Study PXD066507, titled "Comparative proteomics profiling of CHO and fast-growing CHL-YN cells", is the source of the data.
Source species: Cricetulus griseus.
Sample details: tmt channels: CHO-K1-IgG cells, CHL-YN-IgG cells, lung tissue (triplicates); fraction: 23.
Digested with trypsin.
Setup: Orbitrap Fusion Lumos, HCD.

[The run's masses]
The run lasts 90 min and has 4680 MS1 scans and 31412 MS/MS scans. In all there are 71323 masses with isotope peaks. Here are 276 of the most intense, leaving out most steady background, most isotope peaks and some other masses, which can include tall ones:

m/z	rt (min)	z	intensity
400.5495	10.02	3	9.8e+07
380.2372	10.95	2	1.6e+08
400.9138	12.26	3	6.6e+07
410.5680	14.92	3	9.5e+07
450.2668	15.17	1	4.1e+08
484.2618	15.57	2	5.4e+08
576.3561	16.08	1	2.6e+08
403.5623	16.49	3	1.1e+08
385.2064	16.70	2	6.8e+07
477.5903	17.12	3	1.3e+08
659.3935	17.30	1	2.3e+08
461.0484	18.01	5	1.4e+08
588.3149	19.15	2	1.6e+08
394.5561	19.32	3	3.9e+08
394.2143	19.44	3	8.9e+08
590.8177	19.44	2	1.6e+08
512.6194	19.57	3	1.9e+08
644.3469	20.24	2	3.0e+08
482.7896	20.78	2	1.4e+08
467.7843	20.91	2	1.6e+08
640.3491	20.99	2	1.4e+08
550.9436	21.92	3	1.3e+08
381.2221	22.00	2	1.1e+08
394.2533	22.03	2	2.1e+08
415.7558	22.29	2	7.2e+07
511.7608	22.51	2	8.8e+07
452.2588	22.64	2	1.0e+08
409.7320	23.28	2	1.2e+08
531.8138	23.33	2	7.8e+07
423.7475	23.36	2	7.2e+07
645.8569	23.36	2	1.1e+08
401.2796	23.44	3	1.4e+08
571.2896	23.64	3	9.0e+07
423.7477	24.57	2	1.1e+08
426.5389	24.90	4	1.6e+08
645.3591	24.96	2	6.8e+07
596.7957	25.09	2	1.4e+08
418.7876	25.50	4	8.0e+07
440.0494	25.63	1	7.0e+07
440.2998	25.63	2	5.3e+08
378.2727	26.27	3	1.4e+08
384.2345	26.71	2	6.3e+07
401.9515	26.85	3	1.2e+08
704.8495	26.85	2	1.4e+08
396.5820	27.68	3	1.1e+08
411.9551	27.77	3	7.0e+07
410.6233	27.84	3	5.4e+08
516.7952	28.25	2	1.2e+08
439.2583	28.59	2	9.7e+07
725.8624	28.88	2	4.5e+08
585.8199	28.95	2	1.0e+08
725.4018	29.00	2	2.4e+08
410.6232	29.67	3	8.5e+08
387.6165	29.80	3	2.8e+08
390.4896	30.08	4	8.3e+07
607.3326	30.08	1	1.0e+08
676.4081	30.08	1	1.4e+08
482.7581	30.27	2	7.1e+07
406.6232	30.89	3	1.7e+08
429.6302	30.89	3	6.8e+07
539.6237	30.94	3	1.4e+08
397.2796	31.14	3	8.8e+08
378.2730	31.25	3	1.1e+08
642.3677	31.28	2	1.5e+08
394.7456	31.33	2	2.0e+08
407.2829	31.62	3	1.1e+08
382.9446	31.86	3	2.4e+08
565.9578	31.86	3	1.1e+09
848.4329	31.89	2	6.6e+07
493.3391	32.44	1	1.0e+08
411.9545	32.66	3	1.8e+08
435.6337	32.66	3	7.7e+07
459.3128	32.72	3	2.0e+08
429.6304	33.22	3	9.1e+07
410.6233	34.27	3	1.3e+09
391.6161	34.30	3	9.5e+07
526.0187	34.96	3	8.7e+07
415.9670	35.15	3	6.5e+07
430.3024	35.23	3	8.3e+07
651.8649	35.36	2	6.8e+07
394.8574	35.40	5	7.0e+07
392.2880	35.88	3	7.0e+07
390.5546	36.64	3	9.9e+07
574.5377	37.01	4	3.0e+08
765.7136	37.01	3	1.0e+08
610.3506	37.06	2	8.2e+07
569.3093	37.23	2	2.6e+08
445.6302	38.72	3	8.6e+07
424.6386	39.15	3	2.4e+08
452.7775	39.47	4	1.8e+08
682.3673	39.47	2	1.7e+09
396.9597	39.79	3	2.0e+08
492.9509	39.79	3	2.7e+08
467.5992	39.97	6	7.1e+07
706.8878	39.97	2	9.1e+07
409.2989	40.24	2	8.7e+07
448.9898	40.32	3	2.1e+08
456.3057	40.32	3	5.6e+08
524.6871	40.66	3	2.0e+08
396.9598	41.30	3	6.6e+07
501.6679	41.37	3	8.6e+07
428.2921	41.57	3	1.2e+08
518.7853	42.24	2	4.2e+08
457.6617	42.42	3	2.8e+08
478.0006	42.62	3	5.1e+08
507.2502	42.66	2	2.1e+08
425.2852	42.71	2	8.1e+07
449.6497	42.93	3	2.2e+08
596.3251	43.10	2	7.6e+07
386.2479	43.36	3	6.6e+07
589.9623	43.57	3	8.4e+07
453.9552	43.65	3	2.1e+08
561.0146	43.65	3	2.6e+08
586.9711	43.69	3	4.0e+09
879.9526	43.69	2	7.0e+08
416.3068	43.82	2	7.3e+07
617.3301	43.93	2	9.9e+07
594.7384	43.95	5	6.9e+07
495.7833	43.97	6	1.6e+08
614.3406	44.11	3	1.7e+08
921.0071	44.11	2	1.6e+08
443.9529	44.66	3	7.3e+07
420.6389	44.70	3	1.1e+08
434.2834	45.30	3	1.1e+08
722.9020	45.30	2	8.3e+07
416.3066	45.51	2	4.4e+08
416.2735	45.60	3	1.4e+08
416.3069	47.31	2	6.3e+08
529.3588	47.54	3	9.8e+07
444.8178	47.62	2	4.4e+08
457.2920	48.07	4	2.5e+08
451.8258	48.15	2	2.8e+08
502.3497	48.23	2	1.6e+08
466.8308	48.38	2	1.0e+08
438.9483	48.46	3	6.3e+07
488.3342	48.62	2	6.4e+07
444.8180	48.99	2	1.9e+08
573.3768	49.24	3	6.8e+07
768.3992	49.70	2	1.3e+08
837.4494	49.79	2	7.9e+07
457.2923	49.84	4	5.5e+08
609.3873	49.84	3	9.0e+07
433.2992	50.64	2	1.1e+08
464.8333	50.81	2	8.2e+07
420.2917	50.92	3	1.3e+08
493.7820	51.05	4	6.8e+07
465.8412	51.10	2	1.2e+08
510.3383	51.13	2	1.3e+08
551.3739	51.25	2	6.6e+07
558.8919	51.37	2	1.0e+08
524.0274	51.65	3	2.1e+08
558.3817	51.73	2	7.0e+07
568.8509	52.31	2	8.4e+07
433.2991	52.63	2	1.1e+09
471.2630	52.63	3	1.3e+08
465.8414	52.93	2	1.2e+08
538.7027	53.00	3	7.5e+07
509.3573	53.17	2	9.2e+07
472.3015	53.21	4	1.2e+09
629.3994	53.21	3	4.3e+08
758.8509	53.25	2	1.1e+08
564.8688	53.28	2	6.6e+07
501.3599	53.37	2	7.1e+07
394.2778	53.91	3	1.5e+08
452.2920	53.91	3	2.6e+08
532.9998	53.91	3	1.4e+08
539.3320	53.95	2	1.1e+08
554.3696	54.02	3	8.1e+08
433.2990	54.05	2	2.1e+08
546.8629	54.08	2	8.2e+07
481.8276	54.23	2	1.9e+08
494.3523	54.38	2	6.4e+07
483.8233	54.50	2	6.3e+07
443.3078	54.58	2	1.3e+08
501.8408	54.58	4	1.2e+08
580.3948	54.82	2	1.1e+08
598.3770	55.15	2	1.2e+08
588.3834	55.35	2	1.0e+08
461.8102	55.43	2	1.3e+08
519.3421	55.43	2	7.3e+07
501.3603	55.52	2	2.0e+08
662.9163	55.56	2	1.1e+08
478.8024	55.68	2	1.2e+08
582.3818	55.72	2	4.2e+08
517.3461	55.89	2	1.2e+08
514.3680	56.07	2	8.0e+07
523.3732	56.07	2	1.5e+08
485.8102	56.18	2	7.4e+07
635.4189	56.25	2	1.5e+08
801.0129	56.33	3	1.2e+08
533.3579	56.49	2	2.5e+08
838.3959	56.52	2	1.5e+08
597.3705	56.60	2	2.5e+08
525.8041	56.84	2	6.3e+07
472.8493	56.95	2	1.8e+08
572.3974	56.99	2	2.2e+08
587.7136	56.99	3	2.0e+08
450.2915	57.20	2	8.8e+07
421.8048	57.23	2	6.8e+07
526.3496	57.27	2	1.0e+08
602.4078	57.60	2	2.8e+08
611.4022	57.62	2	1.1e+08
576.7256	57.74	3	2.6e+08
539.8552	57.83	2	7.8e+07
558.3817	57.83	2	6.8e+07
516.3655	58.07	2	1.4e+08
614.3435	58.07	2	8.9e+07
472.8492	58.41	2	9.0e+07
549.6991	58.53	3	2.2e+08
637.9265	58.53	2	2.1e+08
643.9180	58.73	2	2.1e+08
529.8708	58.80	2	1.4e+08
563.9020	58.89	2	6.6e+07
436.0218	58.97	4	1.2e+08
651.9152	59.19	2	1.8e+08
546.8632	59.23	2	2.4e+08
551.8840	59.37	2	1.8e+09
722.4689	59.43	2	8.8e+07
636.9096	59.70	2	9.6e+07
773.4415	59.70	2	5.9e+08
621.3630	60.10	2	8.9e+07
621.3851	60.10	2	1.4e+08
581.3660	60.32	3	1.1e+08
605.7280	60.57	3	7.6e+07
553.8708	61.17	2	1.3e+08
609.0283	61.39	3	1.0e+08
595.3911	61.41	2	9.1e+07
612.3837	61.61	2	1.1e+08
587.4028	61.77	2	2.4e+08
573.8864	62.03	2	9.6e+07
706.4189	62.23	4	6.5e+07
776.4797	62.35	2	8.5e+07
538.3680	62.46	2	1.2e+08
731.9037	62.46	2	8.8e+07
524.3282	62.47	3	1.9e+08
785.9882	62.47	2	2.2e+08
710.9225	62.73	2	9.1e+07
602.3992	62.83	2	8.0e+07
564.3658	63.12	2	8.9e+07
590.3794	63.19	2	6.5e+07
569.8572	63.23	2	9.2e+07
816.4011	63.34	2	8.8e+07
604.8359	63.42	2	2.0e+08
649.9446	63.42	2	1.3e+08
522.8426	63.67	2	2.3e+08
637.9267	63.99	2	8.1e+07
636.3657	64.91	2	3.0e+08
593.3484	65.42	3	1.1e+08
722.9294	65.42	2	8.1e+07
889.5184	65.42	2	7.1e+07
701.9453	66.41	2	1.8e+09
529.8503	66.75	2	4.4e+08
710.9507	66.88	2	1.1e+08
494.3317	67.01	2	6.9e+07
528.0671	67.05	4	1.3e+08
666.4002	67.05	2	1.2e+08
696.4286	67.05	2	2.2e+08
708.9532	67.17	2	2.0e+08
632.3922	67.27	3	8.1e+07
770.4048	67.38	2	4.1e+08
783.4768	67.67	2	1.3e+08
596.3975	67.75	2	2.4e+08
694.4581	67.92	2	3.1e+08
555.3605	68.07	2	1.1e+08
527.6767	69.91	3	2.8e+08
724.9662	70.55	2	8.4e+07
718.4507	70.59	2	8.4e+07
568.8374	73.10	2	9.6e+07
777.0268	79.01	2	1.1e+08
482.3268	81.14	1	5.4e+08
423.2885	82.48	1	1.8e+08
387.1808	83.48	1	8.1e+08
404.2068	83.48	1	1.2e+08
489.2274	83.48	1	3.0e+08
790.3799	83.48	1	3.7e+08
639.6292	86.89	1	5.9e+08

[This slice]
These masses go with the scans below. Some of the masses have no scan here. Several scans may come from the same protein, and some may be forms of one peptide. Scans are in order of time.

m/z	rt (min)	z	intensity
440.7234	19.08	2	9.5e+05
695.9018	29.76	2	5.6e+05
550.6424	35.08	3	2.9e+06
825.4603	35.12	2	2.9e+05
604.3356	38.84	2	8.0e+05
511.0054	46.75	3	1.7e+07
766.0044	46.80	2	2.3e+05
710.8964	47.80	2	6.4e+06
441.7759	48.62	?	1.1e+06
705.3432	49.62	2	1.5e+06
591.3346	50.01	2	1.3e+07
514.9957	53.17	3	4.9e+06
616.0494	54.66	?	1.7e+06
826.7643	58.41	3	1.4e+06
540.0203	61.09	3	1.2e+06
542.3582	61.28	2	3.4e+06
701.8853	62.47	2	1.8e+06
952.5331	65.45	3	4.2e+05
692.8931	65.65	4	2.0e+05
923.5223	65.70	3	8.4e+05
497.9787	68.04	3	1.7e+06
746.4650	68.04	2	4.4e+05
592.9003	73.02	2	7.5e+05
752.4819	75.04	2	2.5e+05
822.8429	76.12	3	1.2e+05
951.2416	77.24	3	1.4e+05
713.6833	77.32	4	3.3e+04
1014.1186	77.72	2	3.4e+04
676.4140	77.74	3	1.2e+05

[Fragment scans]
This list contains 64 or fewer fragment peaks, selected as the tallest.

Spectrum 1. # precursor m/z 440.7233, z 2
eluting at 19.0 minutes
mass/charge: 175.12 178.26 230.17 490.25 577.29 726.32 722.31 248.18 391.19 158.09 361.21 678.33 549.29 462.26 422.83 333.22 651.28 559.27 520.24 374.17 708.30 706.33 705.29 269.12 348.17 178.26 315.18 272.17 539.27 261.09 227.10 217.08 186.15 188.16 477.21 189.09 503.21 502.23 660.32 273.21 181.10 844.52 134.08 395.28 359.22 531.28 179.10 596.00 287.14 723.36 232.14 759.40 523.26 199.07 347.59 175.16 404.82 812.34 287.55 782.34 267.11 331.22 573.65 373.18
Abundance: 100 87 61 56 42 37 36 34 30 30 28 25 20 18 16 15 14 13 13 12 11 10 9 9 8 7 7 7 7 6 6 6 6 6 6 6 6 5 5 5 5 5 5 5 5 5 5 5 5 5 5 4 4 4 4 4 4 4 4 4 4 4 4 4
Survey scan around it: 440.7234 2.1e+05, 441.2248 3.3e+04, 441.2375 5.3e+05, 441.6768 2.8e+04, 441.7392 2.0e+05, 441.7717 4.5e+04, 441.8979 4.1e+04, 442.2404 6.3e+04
Peak labels: none made
Rank 1: unassigned

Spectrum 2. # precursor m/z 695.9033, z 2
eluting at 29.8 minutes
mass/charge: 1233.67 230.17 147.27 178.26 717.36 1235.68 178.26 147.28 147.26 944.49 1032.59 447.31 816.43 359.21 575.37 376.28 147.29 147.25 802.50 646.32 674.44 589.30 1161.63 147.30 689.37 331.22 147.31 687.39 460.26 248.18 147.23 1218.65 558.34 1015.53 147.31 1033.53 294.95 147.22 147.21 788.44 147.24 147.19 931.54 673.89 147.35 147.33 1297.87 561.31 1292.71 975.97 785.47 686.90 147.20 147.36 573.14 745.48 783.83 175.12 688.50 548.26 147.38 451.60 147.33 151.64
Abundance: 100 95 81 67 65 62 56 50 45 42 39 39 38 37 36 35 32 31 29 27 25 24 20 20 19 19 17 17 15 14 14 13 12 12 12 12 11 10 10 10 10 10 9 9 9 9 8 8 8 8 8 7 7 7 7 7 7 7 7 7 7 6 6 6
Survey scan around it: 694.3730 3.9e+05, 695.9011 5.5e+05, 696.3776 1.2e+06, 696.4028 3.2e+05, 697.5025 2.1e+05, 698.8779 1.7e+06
Peak labels: 230.17 [cleaved tag]; 331.22 [a1]; 359.21 [b1]; 376.28 [y1]; 447.31 [y2]; 460.26 [b2]; 558.34 [y3-NH3]; 561.31 [a3]; 575.37 [y3]; 589.30 [b3]; 646.32 [b4]; 674.44 [y4]; 686.90 [precursor-H2O^2+]; 687.39 [precursor-NH3^2+]; 689.37 [a5]; 717.36 [b5]; 745.48 [y5]; 785.47 [y6-NH3]; 788.44 [a6]; 802.50 [y6]; 816.43 [b6]; 931.54 [y7]; 944.49 [b7]; 1015.53 [b8]; 1032.59 [y8]
Rank 1: [TMT6plex]-ETEGAVQAK[TMT6plex]
Probability: 99%
Protein: Dystrophin (Dmd, A0A9J7H655)

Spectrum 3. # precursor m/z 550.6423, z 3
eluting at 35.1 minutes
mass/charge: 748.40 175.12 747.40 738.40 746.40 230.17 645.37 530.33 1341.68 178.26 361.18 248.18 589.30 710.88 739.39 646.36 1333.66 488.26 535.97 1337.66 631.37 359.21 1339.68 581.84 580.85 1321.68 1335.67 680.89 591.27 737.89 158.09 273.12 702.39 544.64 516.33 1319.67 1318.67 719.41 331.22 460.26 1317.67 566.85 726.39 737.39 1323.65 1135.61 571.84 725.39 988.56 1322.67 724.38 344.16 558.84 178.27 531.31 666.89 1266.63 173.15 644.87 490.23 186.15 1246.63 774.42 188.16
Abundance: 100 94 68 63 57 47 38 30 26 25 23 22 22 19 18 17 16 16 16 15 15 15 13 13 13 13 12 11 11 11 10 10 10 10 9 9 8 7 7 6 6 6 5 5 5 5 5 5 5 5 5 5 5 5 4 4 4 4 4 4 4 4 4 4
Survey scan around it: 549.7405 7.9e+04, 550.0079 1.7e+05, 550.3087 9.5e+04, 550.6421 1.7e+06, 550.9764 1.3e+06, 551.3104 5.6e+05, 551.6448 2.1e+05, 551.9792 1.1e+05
Peak labels: 158.09 [y1-NH3]; 175.12 [y1]; 230.17 [cleaved tag]; 273.12 [y2-NH3]; 331.22 [a1]; 344.16 [y3-NH3]; 359.21 [b1]; 361.18 [y3]; 460.26 [a2]; 488.26 [b2]; 490.23 [y4]; 530.33 [b5^2+]; 531.31 [y7^2+]; 544.64 [precursor-H2O^3+]; 571.84 [b6-H2O^2+]; 580.85 [b6^2+]; 581.84 [y8^2+]; 589.30 [b3]; 591.27 [y5]; 645.37 [b7^2+]; 646.36 [y9^2+]; 680.89 [b8^2+]; 702.39 [b4]; 738.40 [b9^2+]
Rank 1: [TMT6plex]-EETLK[TMT6plex]TEADR
Probability: 99%
Protein: [F-actin]-monooxygenase MICAL1 (Mical1, A0A9J7JDS3)

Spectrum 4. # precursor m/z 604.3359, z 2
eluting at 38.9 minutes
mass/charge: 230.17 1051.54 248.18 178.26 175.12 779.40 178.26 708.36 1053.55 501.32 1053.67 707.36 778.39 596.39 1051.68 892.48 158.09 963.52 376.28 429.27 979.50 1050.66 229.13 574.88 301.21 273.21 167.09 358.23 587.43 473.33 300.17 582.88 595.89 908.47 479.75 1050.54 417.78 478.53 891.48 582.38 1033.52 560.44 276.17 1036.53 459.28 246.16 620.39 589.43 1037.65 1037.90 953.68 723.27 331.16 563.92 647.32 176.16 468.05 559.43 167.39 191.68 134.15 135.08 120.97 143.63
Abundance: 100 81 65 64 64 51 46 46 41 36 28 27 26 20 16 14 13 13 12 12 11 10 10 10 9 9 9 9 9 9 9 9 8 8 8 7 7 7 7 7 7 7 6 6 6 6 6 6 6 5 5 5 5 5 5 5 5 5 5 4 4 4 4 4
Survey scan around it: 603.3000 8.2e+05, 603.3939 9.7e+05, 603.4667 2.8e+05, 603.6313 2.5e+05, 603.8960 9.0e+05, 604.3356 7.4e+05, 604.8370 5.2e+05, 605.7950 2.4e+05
Peak labels: 158.09 [y1-NH3]; 175.12 [y1]; 229.13 [y2-NH3]; 230.17 [cleaved tag]; 246.16 [y2]; 273.21 [a1]; 300.17 [y3-NH3]; 301.21 [b1]; 429.27 [b2]; 501.32 [y5]; 707.36 [b4]; 778.39 [b5]; 779.40 [y7]; 891.48 [b6]
Rank 1: [TMT6plex]-AQYDAIAAR
Probability: 99%
Protein: Keratin 80 (Krt80, G3II07) (or a close relative)

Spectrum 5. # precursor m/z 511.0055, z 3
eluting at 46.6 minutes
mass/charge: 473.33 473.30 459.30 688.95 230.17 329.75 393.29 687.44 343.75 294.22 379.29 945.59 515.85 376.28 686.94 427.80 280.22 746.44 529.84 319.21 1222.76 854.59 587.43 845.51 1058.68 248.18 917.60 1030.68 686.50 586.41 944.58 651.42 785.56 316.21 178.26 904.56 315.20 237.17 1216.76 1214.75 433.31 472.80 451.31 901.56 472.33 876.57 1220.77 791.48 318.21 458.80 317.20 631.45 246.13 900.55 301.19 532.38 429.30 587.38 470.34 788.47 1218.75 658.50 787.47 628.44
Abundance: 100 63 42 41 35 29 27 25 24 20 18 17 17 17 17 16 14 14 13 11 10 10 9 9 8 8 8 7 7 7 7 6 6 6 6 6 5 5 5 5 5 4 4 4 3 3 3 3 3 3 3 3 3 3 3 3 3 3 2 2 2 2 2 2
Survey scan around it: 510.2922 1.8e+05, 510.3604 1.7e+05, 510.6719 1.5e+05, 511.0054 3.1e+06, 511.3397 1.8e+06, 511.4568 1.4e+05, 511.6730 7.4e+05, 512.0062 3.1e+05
Peak labels: 230.17 [cleaved tag]; 237.17 [y2^2+]; 294.22 [b1^2+]; 343.75 [b2^2+]; 376.28 [y1]; 393.29 [b3^2+]; 473.30 [b4^2+]; 473.33 [y2]; 529.84 [b5^2+]; 586.41 [y3]; 587.43 [b1]; 658.50 [a2]; 686.50 [b2]; 746.44 [y4]; 785.56 [b3]; 845.51 [y5]; 917.60 [a4]; 944.58 [y6]; 945.59 [b4]; 1030.68 [a5]; 1058.68 [b5]
Rank 1: [TMT6plex]-K[TMT6plex]VVC[Carbamidomethyl]IPK[TMT6plex]
Probability: 99%
Protein: Aldo-keto reductase family 1 member A1 (AKR1A1, O70473)

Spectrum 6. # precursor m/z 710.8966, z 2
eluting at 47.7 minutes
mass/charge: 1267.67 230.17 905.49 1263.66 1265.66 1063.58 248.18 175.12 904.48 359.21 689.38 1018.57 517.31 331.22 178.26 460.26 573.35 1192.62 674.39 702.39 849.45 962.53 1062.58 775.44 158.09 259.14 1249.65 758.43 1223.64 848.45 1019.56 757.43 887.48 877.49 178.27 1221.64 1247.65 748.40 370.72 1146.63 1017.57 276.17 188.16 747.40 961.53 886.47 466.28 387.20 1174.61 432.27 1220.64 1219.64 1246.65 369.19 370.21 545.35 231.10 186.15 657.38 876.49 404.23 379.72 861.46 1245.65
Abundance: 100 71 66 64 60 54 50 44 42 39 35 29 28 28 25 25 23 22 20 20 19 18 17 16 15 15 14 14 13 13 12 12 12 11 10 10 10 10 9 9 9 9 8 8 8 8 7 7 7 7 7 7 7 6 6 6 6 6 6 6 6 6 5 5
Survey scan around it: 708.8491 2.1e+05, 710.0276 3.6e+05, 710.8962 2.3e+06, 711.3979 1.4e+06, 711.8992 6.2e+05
Peak labels: 158.09 [y1-NH3]; 175.12 [y1]; 230.17 [cleaved tag]; 259.14 [y2-NH3]; 276.17 [y2]; 331.22 [a1]; 359.21 [b1]; 387.20 [y3-NH3]; 404.23 [y3]; 432.27 [a2]; 460.26 [b2]; 517.31 [y4]; 545.35 [a3]; 573.35 [b3]; 674.39 [b4]; 747.40 [y6]; 757.43 [b5-H2O]; 775.44 [b5]; 848.45 [y7]; 876.49 [a6]; 886.47 [b6-H2O]; 904.48 [b6]; 961.53 [y8]; 1017.57 [b7]; 1062.58 [y9]
Rank 1: [TMT6plex]-ETLTTELQTR
Probability: 99%
Protein: SUZ12 polycomb repressive complex 2 subunit (Suz12, A0A8C2LZF2)

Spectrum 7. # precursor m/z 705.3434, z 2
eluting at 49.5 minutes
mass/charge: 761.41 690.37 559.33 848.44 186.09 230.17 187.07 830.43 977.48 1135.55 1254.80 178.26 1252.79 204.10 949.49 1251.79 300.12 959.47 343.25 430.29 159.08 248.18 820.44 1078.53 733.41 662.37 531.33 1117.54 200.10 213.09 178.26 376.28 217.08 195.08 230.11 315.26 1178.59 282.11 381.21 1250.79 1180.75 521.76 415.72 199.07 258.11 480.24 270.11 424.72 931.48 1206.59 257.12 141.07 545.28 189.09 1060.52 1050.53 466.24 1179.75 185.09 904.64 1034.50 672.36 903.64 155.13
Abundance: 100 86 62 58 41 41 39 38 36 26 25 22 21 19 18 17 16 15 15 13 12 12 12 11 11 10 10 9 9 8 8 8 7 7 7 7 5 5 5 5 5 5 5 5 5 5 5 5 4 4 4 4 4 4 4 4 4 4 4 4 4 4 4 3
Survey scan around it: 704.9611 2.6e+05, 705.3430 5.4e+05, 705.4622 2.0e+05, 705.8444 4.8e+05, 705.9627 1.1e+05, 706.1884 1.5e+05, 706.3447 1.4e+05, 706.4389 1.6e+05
Peak labels: 141.07 [internal AS-H2O]; 159.08 [internal AS]; 186.09 [y2-H2O]; 187.07 [y2-NH3]; 189.09 [internal SE-CO]; 199.07 [internal SE-H2O]; 200.10 [internal AQ]; 204.10 [y2]; 217.08 [internal SE]; 230.11 [internal TGA]; 230.17 [cleaved tag]; 257.12 [y3-H2O]; 258.11 [y3-NH3]; 315.26 [a1]; 343.25 [b1]; 430.29 [b2]; 531.33 [a3]; 559.33 [b3]; 662.37 [a4]; 672.36 [b4-H2O]; 690.37 [b4]; 733.41 [a5]; 761.41 [b5]; 820.44 [a6]; 830.43 [b6-H2O]; 848.44 [b6]; 949.49 [a7]; 959.47 [b7-H2O]; 977.48 [b7]; 1050.53 [a8]; 1060.52 [b8-H2O]; 1078.53 [b8]; 1117.54 [b9-H2O]; 1135.55 [b9]; 1178.59 [a10]; 1206.59 [b10]
Rank 1: [TMT6plex]-LSEMASETGAQG
Probability: 99%
Protein: [F-actin]-monooxygenase MICAL1 (Mical1, A0A9J7JDS3)

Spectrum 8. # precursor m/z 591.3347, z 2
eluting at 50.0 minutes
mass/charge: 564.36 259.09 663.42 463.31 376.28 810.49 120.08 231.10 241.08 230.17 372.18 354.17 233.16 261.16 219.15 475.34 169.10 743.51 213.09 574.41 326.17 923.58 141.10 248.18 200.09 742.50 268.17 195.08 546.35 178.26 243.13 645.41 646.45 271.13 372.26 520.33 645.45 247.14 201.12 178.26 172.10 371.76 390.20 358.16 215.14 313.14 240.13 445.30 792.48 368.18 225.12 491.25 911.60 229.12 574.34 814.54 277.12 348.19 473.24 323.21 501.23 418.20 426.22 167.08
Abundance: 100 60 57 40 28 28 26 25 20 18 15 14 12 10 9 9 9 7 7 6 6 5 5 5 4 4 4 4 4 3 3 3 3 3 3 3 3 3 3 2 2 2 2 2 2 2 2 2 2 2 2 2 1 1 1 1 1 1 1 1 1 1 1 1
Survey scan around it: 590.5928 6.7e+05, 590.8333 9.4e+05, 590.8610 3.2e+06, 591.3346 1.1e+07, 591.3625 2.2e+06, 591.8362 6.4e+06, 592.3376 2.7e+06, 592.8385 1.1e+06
Peak labels: 120.08 [Imm-F]; 201.12 [internal VT]; 215.14 [internal EL-CO]; 219.15 [internal FV-CO]; 225.12 [internal EL-H2O]; 230.17 [cleaved tag]; 231.10 [a2]; 233.16 [internal LF-CO]; 241.08 [b2-H2O]; 243.13 [internal EL]; 247.14 [internal FV]; 259.09 [b2]; 261.16 [internal LF]; 323.21 [y4-H2O^2+]; 348.19 [internal FVT]; 354.17 [b3-H2O]; 372.18 [b3]; 376.28 [y1]; 390.20 [internal ELF]; 445.30 [y2-H2O]; 463.31 [y2]; 501.23 [b4-H2O]; 546.35 [y3-H2O]; 564.36 [y3]; 645.41 [y4-H2O]; 663.42 [y4]; 792.48 [y5-H2O]; 810.49 [y5]; 923.58 [y6]
Rank 1: EELFVTSK[TMT6plex]
Probability: 99%
Protein: Aldo-keto reductase family 1 member A1 (AKR1A1, O70473)

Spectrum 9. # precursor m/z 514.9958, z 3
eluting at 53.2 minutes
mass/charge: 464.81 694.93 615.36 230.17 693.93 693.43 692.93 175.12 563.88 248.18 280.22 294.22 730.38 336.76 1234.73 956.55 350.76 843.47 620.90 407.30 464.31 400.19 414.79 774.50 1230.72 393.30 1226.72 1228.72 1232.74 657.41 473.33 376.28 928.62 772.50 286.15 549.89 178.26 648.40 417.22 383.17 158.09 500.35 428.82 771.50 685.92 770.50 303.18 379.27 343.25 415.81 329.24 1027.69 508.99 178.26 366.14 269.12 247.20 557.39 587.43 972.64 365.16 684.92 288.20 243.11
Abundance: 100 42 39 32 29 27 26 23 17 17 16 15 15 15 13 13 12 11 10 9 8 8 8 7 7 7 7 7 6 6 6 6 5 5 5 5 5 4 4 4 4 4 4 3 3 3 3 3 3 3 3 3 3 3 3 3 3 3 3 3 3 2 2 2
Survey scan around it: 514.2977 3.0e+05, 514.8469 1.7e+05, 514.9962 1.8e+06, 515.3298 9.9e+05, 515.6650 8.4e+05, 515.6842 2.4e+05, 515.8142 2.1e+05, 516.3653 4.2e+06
Peak labels: 158.09 [y1-NH3]; 175.12 [y1]; 230.17 [cleaved tag]; 243.11 [internal NQ]; 286.15 [y2-NH3]; 294.22 [b1^2+]; 303.18 [y2]; 350.76 [b2^2+]; 400.19 [y3-NH3]; 407.30 [b3^2+]; 417.22 [y3]; 464.81 [b4^2+]; 508.99 [precursor-H2O^3+]; 563.88 [b6^2+]; 587.43 [b1]; 615.36 [y5]; 620.90 [b7^2+]; 730.38 [y6]; 843.47 [y7]; 928.62 [b4]; 956.55 [y8]; 1027.69 [b5]
Rank 1: [TMT6plex]-K[TMT6plex]LLDVVNQR
Probability: 99%
Protein: [F-actin]-monooxygenase MICAL1 (Mical1, A0A9J7JDS3)

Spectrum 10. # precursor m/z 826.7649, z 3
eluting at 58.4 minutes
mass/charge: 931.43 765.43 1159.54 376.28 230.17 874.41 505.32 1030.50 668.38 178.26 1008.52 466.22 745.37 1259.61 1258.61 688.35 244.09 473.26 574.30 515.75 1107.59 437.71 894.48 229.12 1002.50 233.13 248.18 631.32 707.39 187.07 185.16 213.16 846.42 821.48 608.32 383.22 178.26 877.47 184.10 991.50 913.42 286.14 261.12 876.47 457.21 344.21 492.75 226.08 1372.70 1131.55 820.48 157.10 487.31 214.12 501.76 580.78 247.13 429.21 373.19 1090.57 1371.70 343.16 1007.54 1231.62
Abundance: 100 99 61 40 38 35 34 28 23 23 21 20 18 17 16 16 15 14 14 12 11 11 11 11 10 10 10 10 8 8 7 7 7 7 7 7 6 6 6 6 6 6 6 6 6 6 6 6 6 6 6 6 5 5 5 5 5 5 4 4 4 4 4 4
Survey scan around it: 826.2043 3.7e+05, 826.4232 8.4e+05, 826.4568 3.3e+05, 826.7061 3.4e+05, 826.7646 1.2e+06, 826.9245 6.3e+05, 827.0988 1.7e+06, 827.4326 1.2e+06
Peak labels: 157.10 [internal GV]; 185.16 [internal VL-CO]; 187.07 [internal GE]; 213.16 [internal VL]; 214.12 [internal VN]; 226.08 [internal NE-H2O]; 229.12 [internal VE]; 230.17 [cleaved tag]; 233.13 [internal PY-CO]; 244.09 [internal NE]; 261.12 [internal PY]; 286.14 [internal EGV]; 343.16 [internal VNE]; 344.21 [b1]; 376.28 [y1]; 383.22 [y4^2+]; 473.26 [b2]; 487.31 [y2-H2O]; 505.32 [y2]; 574.30 [b3]; 631.32 [b4]; 668.38 [y3]; 688.35 [b5]; 745.37 [b6]; 765.43 [y4]; 846.42 [a7]; 874.41 [b7]; 876.47 [y5-H2O]; 877.47 [y5-H2O iso1]; 894.48 [y5]; 913.42 [b8-H2O]; 931.43 [b8]; 991.50 [y6-NH3]; 1002.50 [a9]; 1008.52 [y6]; 1030.50 [b9]; 1090.57 [y7-NH3]; 1107.59 [y7]; 1131.55 [a10]; 1159.54 [b10]; 1258.61 [b11]; 1259.61 [b11 iso1]; 1371.70 [b12]; 1372.70 [b12 iso1]
Rank 1: [TMT6plex]-NETGGGEGVEVLVNEPYEK[TMT6plex]
Probability: 99%
Protein: Phosphatidylinositol transfer protein alpha isoform (Pitpna, A0A9J7GF23)

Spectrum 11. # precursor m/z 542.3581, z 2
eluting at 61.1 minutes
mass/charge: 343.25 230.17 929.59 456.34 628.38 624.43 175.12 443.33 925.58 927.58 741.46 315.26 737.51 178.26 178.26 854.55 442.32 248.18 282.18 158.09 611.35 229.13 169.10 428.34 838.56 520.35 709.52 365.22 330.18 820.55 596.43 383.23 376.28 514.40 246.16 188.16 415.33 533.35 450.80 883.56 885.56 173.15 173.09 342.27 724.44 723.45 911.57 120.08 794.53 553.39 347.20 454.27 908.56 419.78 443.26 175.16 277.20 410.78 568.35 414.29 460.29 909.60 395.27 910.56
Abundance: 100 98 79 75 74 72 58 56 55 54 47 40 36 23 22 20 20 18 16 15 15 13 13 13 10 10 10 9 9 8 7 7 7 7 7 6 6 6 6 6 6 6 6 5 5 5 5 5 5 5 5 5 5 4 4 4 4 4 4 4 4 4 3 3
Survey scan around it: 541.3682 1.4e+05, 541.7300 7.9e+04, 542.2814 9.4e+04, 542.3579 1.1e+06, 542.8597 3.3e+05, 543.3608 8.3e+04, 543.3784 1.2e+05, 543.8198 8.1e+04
Peak labels: 158.09 [y1-NH3]; 169.10 [internal PA]; 173.09 [internal TA]; 175.12 [y1]; 229.13 [y2-NH3]; 230.17 [cleaved tag]; 246.16 [y2]; 282.18 [internal LPA]; 315.26 [a1]; 330.18 [y3-NH3]; 343.25 [b1]; 347.20 [y3]; 383.23 [internal PALT]; 395.27 [internal LPAL]; 428.34 [a2]; 443.26 [y4-NH3]; 454.27 [internal PALTA]; 456.34 [b2]; 460.29 [y4]; 533.35 [precursor-H2O^2+]; 553.39 [b3]; 596.43 [a4]; 611.35 [y6-NH3]; 624.43 [b4]; 628.38 [y6]; 709.52 [a5]; 723.45 [y7-H2O]; 724.44 [y7-NH3]; 737.51 [b5]; 741.46 [y7]; 820.55 [b6-H2O]; 838.56 [b6]; 909.60 [b7]
Rank 1: [TMT6plex]-LLPALTAR
Probability: 99%
Protein: Dynein axonemal assembly factor 5 (Dnaaf5, A0A8C2M281)

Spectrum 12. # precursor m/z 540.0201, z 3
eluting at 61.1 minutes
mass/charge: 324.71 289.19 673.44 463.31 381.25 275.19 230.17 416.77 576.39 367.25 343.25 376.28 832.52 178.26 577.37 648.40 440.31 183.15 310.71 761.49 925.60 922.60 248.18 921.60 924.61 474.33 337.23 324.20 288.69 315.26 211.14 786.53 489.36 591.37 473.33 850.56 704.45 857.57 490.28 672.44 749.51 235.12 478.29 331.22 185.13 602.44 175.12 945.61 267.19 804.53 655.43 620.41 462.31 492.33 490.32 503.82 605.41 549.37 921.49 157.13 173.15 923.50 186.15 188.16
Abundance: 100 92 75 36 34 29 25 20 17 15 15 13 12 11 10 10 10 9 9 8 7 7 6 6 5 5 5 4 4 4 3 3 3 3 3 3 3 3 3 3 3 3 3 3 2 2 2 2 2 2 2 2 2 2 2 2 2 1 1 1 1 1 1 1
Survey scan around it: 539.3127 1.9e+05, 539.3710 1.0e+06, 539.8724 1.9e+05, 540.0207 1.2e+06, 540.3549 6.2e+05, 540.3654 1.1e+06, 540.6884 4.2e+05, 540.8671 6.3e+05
Peak labels: 157.13 [internal AL-CO]; 183.15 [internal IP-CO]; 185.13 [internal AL]; 211.14 [internal IP]; 230.17 [cleaved tag]; 235.12 [internal PH]; 289.19 [b3^2+]; 315.26 [a1]; 324.71 [b4^2+]; 337.23 [y4^2+]; 343.25 [b1]; 376.28 [y1]; 381.25 [b5^2+]; 416.77 [b6^2+]; 440.31 [b2]; 463.31 [y2]; 490.28 [internal PHALA]; 549.37 [a3]; 576.39 [y3]; 577.37 [b3]; 620.41 [a4]; 648.40 [b4]; 655.43 [y4-H2O]; 673.44 [y4]; 761.49 [b5]; 786.53 [y5]; 804.53 [a6]; 832.52 [b6]; 857.57 [y6]; 945.61 [b7]
Rank 1: [TMT6plex]-LPHALAIPLSK[TMT6plex]
Probability: 99%
Protein: Adenylyltransferase and sulfurtransferase MOCS3 (MOCS3, A0A8C2LH35)

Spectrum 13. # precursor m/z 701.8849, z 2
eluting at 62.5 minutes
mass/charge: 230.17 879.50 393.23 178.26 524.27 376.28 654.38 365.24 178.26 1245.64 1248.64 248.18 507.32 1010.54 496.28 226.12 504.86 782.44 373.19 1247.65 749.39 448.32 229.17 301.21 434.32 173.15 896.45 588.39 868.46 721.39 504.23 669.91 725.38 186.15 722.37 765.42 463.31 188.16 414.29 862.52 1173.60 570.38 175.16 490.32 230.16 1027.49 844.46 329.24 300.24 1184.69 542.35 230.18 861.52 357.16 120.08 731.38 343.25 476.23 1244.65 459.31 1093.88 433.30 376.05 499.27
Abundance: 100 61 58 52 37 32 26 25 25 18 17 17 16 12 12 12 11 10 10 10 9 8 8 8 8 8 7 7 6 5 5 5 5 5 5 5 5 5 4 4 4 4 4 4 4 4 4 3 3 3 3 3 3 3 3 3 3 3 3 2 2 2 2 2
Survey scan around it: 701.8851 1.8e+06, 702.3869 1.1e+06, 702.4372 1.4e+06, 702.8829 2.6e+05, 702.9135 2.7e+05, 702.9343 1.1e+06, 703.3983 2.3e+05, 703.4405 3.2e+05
Peak labels: 120.08 [Imm-F]; 226.12 [internal PQ]; 230.17 [cleaved tag]; 357.16 [internal MPQ]; 365.24 [a1]; 373.19 [internal PQF]; 376.28 [y1]; 393.23 [b1]; 496.28 [a2]; 504.23 [internal MPQF]; 507.32 [y2]; 524.27 [b2]; 654.38 [y3]; 721.39 [a4]; 731.38 [b4-H2O]; 749.39 [b4]; 765.42 [y4-NH3]; 782.44 [y4]; 868.46 [a5]; 879.50 [y5]; 896.45 [b5]; 1010.54 [y6]; 1027.49 [b6]
Rank 1: [TMT6plex]-YMPQFMK[TMT6plex]
Probability: 99%
Protein: Oligoribonuclease, mitochondrial (LOC100773485, A0A9J7GGM6)

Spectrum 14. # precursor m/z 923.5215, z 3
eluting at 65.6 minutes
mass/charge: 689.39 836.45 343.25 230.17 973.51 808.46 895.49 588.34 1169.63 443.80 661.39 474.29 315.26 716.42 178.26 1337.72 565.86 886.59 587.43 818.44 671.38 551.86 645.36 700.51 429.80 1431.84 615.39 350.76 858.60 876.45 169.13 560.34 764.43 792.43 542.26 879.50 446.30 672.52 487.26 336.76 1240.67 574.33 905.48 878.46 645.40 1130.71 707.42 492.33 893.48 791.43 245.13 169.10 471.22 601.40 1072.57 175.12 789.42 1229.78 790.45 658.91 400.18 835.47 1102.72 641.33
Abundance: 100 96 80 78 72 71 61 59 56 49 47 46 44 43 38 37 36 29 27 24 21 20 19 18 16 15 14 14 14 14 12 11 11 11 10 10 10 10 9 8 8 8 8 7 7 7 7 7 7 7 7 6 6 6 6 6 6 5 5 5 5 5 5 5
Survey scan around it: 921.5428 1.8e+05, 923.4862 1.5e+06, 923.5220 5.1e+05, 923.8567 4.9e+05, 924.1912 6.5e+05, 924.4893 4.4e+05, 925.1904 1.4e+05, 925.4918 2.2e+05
Peak labels: 175.12 [y1]; 230.17 [cleaved tag]; 350.76 [b2^2+]; 400.18 [internal PSSQ]; 443.80 [b3^2+]; 471.22 [internal PSSQA]; 487.26 [y10^2+]; 492.33 [b4^2+]; 542.26 [internal PSSQAA]; 565.86 [b5^2+]; 574.33 [y6]; 587.43 [b1]; 615.39 [b6^2+]; 658.91 [b7^2+]; 672.52 [a2]; 700.51 [b2]; 707.42 [b8-H2O^2+]; 716.42 [b8^2+]; 789.42 [y8]; 858.60 [a3]; 876.45 [y9]; 886.59 [b3]; 973.51 [y10]; 1072.57 [y11]; 1102.72 [a5]; 1130.71 [b5]; 1169.63 [y12]; 1229.78 [b6]; 1240.67 [y13]; 1337.72 [y14]; 1431.84 [b8]
Rank 1: [TMT6plex]-K[TMT6plex]LWPFVSDPAPVPSSQAAVSAR
Probability: 99%
Protein: a variant or close relative of Syntaxin-binding protein 2 (H671_4g12600, A0A061I6B8)

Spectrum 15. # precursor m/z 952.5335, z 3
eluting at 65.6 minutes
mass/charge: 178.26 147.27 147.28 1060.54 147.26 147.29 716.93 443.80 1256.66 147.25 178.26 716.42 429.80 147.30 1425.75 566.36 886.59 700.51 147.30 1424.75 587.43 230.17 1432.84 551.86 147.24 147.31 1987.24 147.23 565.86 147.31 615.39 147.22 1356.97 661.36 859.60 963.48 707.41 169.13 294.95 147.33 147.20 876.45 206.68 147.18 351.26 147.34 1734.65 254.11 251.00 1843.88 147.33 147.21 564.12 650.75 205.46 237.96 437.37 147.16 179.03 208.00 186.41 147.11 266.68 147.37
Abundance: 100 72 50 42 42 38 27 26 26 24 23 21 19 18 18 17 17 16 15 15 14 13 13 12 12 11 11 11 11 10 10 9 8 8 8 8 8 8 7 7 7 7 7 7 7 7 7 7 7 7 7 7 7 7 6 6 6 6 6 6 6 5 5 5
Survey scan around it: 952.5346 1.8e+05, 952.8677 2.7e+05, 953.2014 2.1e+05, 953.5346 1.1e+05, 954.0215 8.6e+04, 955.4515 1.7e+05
Peak labels: 230.17 [cleaved tag]; 443.80 [b3^2+]; 565.86 [b5^2+]; 587.43 [b1]; 615.39 [b6^2+]; 661.36 [y7]; 700.51 [b2]; 707.41 [b8-H2O^2+]; 716.42 [b8^2+]; 716.93 [b8^2+ iso1]; 876.45 [y9]; 886.59 [b3]; 963.48 [y10]; 1060.54 [y11]; 1256.66 [y13]; 1424.75 [y15]; 1425.75 [y15 iso1]
Rank 1: [TMT6plex]-K[TMT6plex]LWPFVSDPAPVPSSQAAVSSAR
Probability: 99%
Protein: Syntaxin-binding protein 2 (H671_4g12600, A0A061I6B8)

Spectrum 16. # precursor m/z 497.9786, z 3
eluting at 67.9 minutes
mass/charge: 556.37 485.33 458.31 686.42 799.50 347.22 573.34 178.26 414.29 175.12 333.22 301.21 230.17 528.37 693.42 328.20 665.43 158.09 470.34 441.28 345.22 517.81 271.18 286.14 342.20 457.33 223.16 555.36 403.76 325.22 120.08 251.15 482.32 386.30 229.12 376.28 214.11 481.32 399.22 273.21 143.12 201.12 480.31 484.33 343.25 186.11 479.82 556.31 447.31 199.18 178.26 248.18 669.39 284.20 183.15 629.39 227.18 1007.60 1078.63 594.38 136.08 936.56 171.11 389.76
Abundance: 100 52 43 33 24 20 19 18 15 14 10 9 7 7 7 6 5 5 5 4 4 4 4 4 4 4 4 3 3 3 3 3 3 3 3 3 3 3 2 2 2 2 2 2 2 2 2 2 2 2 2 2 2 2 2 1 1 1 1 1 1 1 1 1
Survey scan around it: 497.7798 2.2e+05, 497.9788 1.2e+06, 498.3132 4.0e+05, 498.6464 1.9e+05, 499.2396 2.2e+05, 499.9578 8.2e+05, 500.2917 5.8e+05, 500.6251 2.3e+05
Peak labels: 143.12 [internal LG-CO]; 158.09 [y1-NH3]; 171.11 [internal LG]; 175.12 [y1]; 199.18 [internal LL-CO]; 201.12 [internal LD-CO]; 223.16 [internal HL-CO]; 227.18 [internal LL]; 229.12 [internal LD]; 230.17 [cleaved tag]; 251.15 [internal HL]; 271.18 [y2-NH3]; 273.21 [a1]; 284.20 [internal LGL]; 286.14 [internal DLG]; 301.21 [b1]; 328.20 [y3-NH3]; 342.20 [internal LLD]; 345.22 [y3]; 347.22 [b5^2+]; 386.30 [a2]; 399.22 [internal LDLG]; 403.76 [b6^2+]; 414.29 [b2]; 441.28 [y4-NH3]; 457.33 [a3]; 458.31 [y4]; 485.33 [b3]; 517.81 [b8^2+]; 528.37 [a4]; 556.31 [y5-NH3]; 556.37 [b4]; 573.34 [y5]; 665.43 [a5]; 669.39 [y6-NH3]; 686.42 [y6]; 693.42 [b5]; 799.50 [y7]; 936.56 [y8]; 1007.60 [y9]; 1078.63 [y10]
Rank 1: [TMT6plex]-ALAAHLLDLGLR
Probability: 99%
Protein: Dynein axonemal assembly factor 5 (Dnaaf5, A0A8C2M281)

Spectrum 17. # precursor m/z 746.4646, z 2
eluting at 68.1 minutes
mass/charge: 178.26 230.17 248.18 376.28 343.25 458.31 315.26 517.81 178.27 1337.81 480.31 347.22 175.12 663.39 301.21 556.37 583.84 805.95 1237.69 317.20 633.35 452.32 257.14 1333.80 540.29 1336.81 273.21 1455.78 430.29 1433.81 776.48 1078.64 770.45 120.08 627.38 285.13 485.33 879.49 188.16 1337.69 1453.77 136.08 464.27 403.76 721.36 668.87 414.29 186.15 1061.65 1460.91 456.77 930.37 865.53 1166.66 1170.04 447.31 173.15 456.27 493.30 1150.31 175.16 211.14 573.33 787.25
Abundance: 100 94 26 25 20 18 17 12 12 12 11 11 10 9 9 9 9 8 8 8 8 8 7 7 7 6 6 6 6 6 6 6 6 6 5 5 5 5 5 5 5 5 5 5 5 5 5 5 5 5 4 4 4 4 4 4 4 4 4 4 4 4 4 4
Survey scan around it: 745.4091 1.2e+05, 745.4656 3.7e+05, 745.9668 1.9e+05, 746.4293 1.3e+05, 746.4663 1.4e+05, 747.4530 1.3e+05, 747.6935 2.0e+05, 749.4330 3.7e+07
The same neutral mass as scan 16, in a different charge state and at about the same time. Recurring here: scan 16's b3, b4, b6^2+, b8^2+, y1, y4, y5 and y10.
Peak labels: 175.12 [y1]; 230.17 [cleaved tag]; 273.21 [a1]; 301.21 [b1]; 403.76 [b6^2+]; 414.29 [b2]; 458.31 [y4]; 485.33 [b3]; 517.81 [b8^2+]; 556.37 [b4]; 573.33 [y5]; 1078.64 [y10]
Rank 1: [TMT6plex]-ALAAHLLDLGLR
Probability: 90%
Protein: Dynein axonemal assembly factor 5 (Dnaaf5, A0A8C2M281)

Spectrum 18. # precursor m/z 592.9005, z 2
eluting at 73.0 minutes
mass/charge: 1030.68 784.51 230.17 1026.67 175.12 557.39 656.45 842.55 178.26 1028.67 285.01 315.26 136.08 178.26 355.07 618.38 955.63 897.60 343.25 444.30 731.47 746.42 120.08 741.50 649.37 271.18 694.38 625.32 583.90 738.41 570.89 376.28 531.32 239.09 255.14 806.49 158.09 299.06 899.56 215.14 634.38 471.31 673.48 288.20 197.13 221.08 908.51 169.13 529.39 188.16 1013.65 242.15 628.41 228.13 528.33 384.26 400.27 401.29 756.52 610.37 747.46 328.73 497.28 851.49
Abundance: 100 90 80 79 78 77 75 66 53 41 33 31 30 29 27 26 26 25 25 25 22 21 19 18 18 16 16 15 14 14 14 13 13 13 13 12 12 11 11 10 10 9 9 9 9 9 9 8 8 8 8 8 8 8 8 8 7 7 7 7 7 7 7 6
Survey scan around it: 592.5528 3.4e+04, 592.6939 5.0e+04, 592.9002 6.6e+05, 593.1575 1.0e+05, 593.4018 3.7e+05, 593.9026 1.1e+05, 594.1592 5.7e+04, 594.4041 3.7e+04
Peak labels: 158.09 [y1-NH3]; 175.12 [y1]; 230.17 [cleaved tag]; 271.18 [y2-NH3]; 288.20 [y2]; 315.26 [a1]; 343.25 [b1]; 384.26 [y3-NH3]; 401.29 [y3]; 444.30 [b2]; 529.39 [a3]; 557.39 [b3]; 583.90 [precursor-H2O^2+]; 628.41 [y5]; 656.45 [b4]; 741.50 [y6]; 756.52 [a5]; 784.51 [b5]; 842.55 [y7]; 897.60 [b6]
Rank 1: [TMT6plex]-LTLVQLLR
Probability: 90%
Protein: Dynein axonemal assembly factor 5 (Dnaaf5, A0A8C2M281)

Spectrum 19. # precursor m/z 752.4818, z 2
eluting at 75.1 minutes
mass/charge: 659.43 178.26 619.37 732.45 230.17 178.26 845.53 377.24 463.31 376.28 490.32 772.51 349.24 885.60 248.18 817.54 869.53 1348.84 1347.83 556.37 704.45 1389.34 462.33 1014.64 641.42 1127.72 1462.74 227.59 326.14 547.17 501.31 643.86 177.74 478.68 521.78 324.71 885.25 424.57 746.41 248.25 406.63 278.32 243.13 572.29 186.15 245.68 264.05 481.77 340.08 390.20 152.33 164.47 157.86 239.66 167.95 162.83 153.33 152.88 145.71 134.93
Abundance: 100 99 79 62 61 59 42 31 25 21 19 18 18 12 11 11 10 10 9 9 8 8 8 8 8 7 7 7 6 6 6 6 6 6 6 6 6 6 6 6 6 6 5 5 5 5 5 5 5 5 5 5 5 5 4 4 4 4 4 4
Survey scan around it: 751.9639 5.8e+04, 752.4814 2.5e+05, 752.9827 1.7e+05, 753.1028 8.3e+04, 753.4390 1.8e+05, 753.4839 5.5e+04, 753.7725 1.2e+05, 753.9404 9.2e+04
Peak labels: 230.17 [cleaved tag]; 243.13 [internal LE]; 349.24 [a1]; 376.28 [y1]; 377.24 [b1]; 462.33 [a2]; 463.31 [y2]; 490.32 [b2]; 619.37 [b3]; 641.42 [y4-H2O]; 659.43 [y4]; 704.45 [a4]; 732.45 [b4]; 772.51 [y5]; 817.54 [a5]; 845.53 [b5]; 885.60 [y6]; 1014.64 [y7]; 1127.72 [y8]
Rank 1: [TMT6plex]-FLELLPVSK[TMT6plex]
Probability: 99%
Protein: Mediator of RNA polymerase II transcription subunit 23 (Med23, A0A8C2QER1)

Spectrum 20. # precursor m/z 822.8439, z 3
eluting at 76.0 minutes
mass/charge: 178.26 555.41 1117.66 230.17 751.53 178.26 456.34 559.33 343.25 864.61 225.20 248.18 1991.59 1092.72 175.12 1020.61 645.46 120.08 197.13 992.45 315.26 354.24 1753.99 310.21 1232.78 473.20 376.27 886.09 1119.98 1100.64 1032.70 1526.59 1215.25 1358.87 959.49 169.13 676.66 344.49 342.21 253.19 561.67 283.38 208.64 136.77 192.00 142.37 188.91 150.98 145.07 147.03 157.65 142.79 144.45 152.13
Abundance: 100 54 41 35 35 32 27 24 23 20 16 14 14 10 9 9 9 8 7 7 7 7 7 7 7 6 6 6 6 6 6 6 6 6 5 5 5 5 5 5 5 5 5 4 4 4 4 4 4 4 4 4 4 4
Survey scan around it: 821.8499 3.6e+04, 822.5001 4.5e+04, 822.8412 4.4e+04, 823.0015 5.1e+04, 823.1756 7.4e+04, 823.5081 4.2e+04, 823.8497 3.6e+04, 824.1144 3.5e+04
Peak labels: 169.13 [internal VP-CO]; 175.12 [y1]; 197.13 [internal VP]; 230.17 [cleaved tag]; 310.21 [internal IVP]; 315.26 [a1]; 343.25 [b1]; 456.34 [b2]; 473.20 [internal PPYD]; 555.41 [b3]; 559.33 [y7^2+]; 645.46 [y3]; 751.53 [b5]; 864.61 [b6]; 1020.61 [y6]; 1092.72 [b8]; 1100.64 [y7-NH3]; 1117.66 [y7]; 1232.78 [b10-H2O]
Rank 1: [TMT6plex]-LIVPVLLDASVPPYDK[TMT6plex]IR
Probability: 99%
Protein: Syntaxin-binding protein 2 (H671_4g12600, A0A061I6B8)

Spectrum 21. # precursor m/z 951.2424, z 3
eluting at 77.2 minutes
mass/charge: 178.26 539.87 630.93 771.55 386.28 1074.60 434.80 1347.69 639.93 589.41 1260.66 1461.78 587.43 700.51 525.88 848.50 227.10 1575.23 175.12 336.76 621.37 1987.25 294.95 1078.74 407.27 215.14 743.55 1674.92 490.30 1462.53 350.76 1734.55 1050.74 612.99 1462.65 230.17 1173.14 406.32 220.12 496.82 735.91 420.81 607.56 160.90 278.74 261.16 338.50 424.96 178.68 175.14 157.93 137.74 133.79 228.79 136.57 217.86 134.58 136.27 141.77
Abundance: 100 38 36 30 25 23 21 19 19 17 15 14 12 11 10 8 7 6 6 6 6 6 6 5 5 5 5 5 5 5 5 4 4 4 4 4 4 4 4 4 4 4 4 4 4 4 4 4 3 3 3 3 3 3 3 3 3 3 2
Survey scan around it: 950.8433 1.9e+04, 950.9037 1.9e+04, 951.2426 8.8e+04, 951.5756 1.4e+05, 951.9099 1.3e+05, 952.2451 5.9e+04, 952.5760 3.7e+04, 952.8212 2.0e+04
Peak labels: 175.12 [y1]; 215.14 [internal TL]; 227.10 [internal EP]; 230.17 [cleaved tag]; 350.76 [b2^2+]; 386.28 [b3^2+]; 407.27 [internal PPLV]; 434.80 [b4^2+]; 539.87 [b6^2+]; 587.43 [b1]; 589.41 [b7^2+]; 621.37 [y5]; 630.93 [b8-H2O^2+]; 639.93 [b8^2+]; 700.51 [b2]; 743.55 [a3]; 771.55 [b3]; 848.50 [y7]; 1050.74 [a6]; 1074.60 [y9]; 1078.74 [b6]; 1260.66 [y11]; 1347.69 [y12]; 1674.92 [y15]
Rank 1: [TMT6plex]-K[TMT6plex]LAPPLVTLLSGEPEVQYVALR
Probability: 99%
Protein: AP-1 complex subunit beta-1-like isoform 1 (H671_7g18640, A0A061I0H5)

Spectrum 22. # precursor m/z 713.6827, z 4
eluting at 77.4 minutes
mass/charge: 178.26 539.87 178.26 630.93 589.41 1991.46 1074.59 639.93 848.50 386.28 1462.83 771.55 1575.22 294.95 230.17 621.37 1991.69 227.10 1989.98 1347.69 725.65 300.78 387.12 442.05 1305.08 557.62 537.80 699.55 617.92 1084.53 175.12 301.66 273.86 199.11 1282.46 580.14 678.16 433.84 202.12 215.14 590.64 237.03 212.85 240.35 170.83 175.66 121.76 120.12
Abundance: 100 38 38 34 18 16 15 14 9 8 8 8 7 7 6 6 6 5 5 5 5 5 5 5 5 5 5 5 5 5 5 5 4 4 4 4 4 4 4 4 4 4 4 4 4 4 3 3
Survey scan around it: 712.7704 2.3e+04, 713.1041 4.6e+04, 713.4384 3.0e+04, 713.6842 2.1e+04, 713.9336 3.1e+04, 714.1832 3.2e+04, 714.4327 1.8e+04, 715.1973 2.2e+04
Same neutral mass as scan 21, at another charge and at about the same time. The peaks in common include scan 21's b6^2+, b7^2+, b8^2+, y1, y5, y7, y9 and y12.
Peak labels: 175.12 [y1]; 230.17 [cleaved tag]; 386.28 [b3^2+]; 537.80 [y9^2+]; 539.87 [b6^2+]; 589.41 [b7^2+]; 621.37 [y5]; 630.93 [b8-H2O^2+]; 639.93 [b8^2+]; 771.55 [b3]; 848.50 [y7]; 1074.59 [y9]; 1347.69 [y12]
Rank 1: [TMT6plex]-K[TMT6plex]LAPPLVTLLSGEPEVQYVALR
Probability: 90%
Protein: AP-1 complex subunit beta-1-like isoform 1 (H671_7g18640, A0A061I0H5)

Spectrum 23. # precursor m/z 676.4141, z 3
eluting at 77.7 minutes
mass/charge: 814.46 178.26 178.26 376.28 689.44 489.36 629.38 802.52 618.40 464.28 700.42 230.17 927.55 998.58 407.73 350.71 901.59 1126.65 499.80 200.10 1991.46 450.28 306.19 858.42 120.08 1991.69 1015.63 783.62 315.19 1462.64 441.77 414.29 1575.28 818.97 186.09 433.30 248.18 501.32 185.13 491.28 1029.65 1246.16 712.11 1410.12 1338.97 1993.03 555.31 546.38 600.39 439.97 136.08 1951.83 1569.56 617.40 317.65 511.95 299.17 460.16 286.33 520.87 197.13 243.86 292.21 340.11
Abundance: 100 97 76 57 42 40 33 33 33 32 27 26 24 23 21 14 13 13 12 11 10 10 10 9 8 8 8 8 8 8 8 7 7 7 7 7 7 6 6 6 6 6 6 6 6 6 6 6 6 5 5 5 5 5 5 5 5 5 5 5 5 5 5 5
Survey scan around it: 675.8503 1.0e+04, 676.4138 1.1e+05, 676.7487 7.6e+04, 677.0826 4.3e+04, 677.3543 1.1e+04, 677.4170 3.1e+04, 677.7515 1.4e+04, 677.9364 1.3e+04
Peak labels: 185.13 [internal IA]; 186.09 [internal AN]; 200.10 [internal QA]; 230.17 [cleaved tag]; 299.17 [internal ANI]; 376.28 [y1]; 414.29 [b2]; 489.36 [y2]; 501.32 [b3]; 600.39 [y3-H2O]; 618.40 [y3]; 629.38 [b4]; 689.44 [y4]; 700.42 [b5]; 802.52 [y5]; 814.46 [b6]; 901.59 [y6]; 927.55 [b7]; 998.58 [b8]; 1029.65 [y7]; 1126.65 [b9]
Rank 1: [TMT6plex]-LASQANIAQVLAELK[TMT6plex]
Probability: 99%
Protein: AP-1 complex subunit beta-1-like isoform 1 (H671_7g18640, A0A061I0H5)

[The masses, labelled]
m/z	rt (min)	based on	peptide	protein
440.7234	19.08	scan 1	unknown	-
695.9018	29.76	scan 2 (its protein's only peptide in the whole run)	[TMT6plex]-ETEGAVQAK[TMT6plex]	Dmd (rests on one peptide)
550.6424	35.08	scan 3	[TMT6plex]-EETLK[TMT6plex]TEADR	Mical1
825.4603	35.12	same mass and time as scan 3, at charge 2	[TMT6plex]-EETLK[TMT6plex]TEADR	Mical1
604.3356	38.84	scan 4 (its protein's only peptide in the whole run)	[TMT6plex]-AQYDAIAAR	Krt80 (or a close relative) (rests on one peptide)
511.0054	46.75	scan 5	[TMT6plex]-K[TMT6plex]VVC[Carbamidomethyl]IPK[TMT6plex]	AKR1A1
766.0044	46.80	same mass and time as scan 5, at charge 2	[TMT6plex]-K[TMT6plex]VVC[Carbamidomethyl]IPK[TMT6plex]	AKR1A1
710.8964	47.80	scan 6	[TMT6plex]-ETLTTELQTR	Suz12
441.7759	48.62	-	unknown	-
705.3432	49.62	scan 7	[TMT6plex]-LSEMASETGAQG	Mical1
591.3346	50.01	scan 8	EELFVTSK[TMT6plex]	AKR1A1
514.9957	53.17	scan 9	[TMT6plex]-K[TMT6plex]LLDVVNQR	Mical1
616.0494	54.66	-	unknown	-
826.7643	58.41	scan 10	[TMT6plex]-NETGGGEGVEVLVNEPYEK[TMT6plex]	Pitpna
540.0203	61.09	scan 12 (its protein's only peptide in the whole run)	[TMT6plex]-LPHALAIPLSK[TMT6plex]	MOCS3 (rests on one peptide)
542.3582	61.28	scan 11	[TMT6plex]-LLPALTAR	Dnaaf5
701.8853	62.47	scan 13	[TMT6plex]-YMPQFMK[TMT6plex]	Oligoribonuclease, mitochondrial (A0A9J7GGM6)
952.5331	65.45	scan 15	[TMT6plex]-K[TMT6plex]LWPFVSDPAPVPSSQAAVSSAR	Syntaxin-binding protein 2 (A0A061I6B8)
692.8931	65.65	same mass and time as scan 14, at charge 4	[TMT6plex]-K[TMT6plex]LWPFVSDPAPVPSSQAAVSAR	a variant or close relative of Syntaxin-binding protein 2 (A0A061I6B8)
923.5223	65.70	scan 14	[TMT6plex]-K[TMT6plex]LWPFVSDPAPVPSSQAAVSAR	a variant or close relative of Syntaxin-binding protein 2 (A0A061I6B8)
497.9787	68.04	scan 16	[TMT6plex]-ALAAHLLDLGLR	Dnaaf5
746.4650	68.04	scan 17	[TMT6plex]-ALAAHLLDLGLR	Dnaaf5
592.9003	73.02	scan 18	[TMT6plex]-LTLVQLLR	Dnaaf5
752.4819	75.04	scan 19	[TMT6plex]-FLELLPVSK[TMT6plex]	Med23
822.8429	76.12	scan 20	[TMT6plex]-LIVPVLLDASVPPYDK[TMT6plex]IR	Syntaxin-binding protein 2 (A0A061I6B8)
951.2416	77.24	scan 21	[TMT6plex]-K[TMT6plex]LAPPLVTLLSGEPEVQYVALR	AP-1 complex subunit beta-1-like isoform 1 (A0A061I0H5)
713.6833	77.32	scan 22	[TMT6plex]-K[TMT6plex]LAPPLVTLLSGEPEVQYVALR	AP-1 complex subunit beta-1-like isoform 1 (A0A061I0H5)
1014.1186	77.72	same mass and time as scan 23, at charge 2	[TMT6plex]-LASQANIAQVLAELK[TMT6plex]	AP-1 complex subunit beta-1-like isoform 1 (A0A061I0H5)
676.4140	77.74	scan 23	[TMT6plex]-LASQANIAQVLAELK[TMT6plex]	AP-1 complex subunit beta-1-like isoform 1 (A0A061I0H5)

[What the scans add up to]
- Scans 3, 7 and 9: 3 peptides of [F-actin]-monooxygenase MICAL1 (Mical1, A0A9J7JDS3). These scans cover residues 1005-1014, 1023-1031 and 1043-1054 of its 1054 residues.
- Scans 5 and 8: 2 peptides of Aldo-keto reductase family 1 member A1 (AKR1A1, O70473). These scans cover residues 72-79 and 256-262 of its 324 residues.
- Scans 11, 16, 17 and 18: 3 peptides of Dynein axonemal assembly factor 5 (Dnaaf5, A0A8C2M281). These scans cover residues 90-101, 113-120 and 139-146 of its 851 residues.
- Scans 14, 15 and 20: 3 peptides of Syntaxin-binding protein 2 (H671_4g12600, A0A061I6B8) or of its close relatives.
- Scans 21, 22 and 23: 2 peptides of AP-1 complex subunit beta-1-like isoform 1 (H671_7g18640, A0A061I0H5). These scans cover residues 283-304 and 345-359 of its 978 residues.